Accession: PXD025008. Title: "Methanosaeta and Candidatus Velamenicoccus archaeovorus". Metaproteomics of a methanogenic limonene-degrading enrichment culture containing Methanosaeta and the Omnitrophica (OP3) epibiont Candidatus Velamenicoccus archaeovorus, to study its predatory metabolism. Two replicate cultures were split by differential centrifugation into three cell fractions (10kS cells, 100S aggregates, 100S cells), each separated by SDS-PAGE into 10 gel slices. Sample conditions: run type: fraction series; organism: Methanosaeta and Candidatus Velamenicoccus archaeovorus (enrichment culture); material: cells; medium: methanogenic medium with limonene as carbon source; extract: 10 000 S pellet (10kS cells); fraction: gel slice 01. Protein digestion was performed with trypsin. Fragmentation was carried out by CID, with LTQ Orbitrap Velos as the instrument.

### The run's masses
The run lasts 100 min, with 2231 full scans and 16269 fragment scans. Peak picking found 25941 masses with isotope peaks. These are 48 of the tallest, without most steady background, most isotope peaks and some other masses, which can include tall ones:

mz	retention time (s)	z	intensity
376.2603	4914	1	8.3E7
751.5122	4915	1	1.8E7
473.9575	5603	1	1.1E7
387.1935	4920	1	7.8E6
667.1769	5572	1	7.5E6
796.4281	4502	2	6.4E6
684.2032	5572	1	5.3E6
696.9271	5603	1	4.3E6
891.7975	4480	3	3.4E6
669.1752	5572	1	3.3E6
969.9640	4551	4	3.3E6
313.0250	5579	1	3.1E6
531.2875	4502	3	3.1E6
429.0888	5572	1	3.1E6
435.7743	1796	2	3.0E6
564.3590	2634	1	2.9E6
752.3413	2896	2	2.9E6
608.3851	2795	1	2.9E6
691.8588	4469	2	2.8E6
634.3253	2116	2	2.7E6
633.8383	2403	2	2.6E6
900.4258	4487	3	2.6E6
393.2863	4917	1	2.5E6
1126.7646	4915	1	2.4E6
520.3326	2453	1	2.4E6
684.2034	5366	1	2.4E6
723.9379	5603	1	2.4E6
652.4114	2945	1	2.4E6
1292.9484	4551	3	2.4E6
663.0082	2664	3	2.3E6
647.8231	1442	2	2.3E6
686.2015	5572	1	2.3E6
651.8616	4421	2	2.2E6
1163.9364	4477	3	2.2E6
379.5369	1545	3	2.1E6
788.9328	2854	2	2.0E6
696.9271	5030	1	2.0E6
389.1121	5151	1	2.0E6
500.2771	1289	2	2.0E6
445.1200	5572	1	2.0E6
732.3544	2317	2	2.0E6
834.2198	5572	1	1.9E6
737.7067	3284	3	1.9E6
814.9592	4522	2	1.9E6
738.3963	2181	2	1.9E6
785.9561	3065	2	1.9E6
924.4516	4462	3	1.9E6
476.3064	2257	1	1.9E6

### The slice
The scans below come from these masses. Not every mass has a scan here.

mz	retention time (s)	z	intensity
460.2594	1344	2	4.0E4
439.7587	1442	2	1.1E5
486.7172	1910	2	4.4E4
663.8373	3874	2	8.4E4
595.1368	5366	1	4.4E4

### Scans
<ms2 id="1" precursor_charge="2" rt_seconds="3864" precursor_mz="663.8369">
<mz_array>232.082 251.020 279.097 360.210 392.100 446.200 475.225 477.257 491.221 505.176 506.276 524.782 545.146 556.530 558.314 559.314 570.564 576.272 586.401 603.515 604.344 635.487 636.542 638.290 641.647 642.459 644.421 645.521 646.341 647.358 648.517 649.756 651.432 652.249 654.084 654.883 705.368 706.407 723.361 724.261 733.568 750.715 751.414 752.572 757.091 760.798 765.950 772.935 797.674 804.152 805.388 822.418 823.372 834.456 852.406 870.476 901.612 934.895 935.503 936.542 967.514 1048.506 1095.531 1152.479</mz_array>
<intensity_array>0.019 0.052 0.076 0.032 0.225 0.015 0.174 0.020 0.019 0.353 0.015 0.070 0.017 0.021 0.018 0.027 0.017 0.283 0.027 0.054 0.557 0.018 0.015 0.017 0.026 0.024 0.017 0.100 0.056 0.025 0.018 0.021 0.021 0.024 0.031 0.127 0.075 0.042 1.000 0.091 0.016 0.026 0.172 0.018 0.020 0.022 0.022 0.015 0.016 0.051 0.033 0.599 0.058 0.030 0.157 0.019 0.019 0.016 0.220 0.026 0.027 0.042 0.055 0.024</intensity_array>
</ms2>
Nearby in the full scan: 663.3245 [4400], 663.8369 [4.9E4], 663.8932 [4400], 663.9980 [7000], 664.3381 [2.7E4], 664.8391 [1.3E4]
Marked peaks:
| m/z | ion |
|---|---|
| 723.361 | y6 |
| 822.418 | y7 |
| 604.344 | b5 |
| 576.272 | y5 |
| 935.503 | y8 |
| 475.225 | y4 |
| 751.414 | b6 |
| 279.097 | b2 |
| 524.782 | y9++ |
| 1095.531 | b9 |
| 805.388 | y7-NH3 |
| 360.210 | y3 |
| 834.456 | b7-H2O |
| 967.514 | b8 |
Putative peptide: DYLLVFTDQGR, probability 99%

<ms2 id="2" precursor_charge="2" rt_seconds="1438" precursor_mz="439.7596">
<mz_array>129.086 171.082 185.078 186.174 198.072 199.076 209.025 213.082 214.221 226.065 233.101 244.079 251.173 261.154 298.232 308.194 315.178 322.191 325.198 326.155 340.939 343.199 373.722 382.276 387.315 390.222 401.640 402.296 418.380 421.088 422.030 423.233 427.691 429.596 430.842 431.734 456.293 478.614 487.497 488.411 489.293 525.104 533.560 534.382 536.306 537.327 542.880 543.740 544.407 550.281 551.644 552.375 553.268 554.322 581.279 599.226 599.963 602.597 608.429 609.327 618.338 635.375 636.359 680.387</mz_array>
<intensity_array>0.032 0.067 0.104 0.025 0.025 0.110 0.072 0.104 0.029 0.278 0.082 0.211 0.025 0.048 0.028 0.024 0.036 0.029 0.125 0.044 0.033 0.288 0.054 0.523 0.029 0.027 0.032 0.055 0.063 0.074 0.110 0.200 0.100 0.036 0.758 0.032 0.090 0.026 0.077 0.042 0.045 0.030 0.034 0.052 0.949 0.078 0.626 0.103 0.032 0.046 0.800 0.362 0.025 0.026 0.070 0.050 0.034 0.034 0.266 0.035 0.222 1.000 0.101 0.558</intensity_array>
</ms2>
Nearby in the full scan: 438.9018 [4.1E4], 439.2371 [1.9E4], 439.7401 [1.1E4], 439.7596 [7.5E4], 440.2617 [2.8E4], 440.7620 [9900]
Marked peaks:
| m/z | ion |
|---|---|
| 635.375 | y5 |
| 536.306 | y4 |
| 343.199 | b3 |
| 618.338 | y5-NH3 |
| 423.233 | y3 |
| 325.198 | b3-H2O |
| 456.293 | b4 |
| 373.722 | y6-NH3++ |
| 322.191 | y2 |
Putative peptide: DKVITFR, probability 55%

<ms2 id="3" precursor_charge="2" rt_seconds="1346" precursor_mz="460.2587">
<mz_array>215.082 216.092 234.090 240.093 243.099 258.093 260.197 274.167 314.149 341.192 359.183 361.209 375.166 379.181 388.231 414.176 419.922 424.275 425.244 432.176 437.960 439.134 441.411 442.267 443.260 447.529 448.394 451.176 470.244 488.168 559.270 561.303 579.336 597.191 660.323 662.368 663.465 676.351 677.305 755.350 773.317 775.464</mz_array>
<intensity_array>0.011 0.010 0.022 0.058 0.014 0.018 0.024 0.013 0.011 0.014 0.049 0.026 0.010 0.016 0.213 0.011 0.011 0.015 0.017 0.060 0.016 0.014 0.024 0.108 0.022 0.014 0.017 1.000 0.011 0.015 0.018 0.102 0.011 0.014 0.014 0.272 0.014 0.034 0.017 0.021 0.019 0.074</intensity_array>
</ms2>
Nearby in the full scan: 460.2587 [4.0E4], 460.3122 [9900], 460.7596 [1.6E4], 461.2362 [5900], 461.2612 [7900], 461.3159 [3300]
Marked peaks:
| m/z | ion |
|---|---|
| 662.368 | y6 |
| 388.231 | y7++ |
| 775.464 | y7 |
| 359.183 | b4 |
| 260.197 | y2 |
| 559.270 | b6 |
| 660.323 | b7 |
| 341.192 | b4-H2O |
Putative peptide: GSLTEATIK, probability 99%

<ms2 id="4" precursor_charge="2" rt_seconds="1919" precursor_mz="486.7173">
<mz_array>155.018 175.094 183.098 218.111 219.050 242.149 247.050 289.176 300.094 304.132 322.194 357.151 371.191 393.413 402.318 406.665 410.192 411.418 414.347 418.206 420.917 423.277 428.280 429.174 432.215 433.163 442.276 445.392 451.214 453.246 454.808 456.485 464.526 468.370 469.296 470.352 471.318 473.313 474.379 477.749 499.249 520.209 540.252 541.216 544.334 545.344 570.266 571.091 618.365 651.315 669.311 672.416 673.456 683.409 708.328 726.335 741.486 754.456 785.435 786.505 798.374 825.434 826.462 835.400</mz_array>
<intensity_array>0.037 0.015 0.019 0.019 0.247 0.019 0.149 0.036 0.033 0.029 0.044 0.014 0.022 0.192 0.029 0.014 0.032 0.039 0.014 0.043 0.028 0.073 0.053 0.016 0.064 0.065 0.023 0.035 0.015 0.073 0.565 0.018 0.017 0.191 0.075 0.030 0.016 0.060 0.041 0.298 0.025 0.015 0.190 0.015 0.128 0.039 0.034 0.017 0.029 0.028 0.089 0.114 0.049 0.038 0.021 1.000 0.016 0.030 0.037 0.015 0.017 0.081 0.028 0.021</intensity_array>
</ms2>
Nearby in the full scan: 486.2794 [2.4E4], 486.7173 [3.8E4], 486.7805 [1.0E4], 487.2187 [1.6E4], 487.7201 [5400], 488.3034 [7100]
Marked peaks:
| m/z | ion |
|---|---|
| 726.335 | y6 |
| 540.252 | y4 |
| 669.311 | y5 |
| 453.246 | y3 |
| 433.163 | b4 |
| 322.194 | y2 |
| 304.132 | b3 |
| 651.315 | y5-H2O |
| 708.328 | y6-H2O |
| 520.209 | b5 |
Putative peptide: M[Oxidation]VGESMFR, probability 99%

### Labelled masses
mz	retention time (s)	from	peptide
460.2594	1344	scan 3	GSLTEATIK
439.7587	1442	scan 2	DKVITFR (uncertain)
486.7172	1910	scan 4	M[Oxidation]VGESMFR
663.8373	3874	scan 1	DYLLVFTDQGR
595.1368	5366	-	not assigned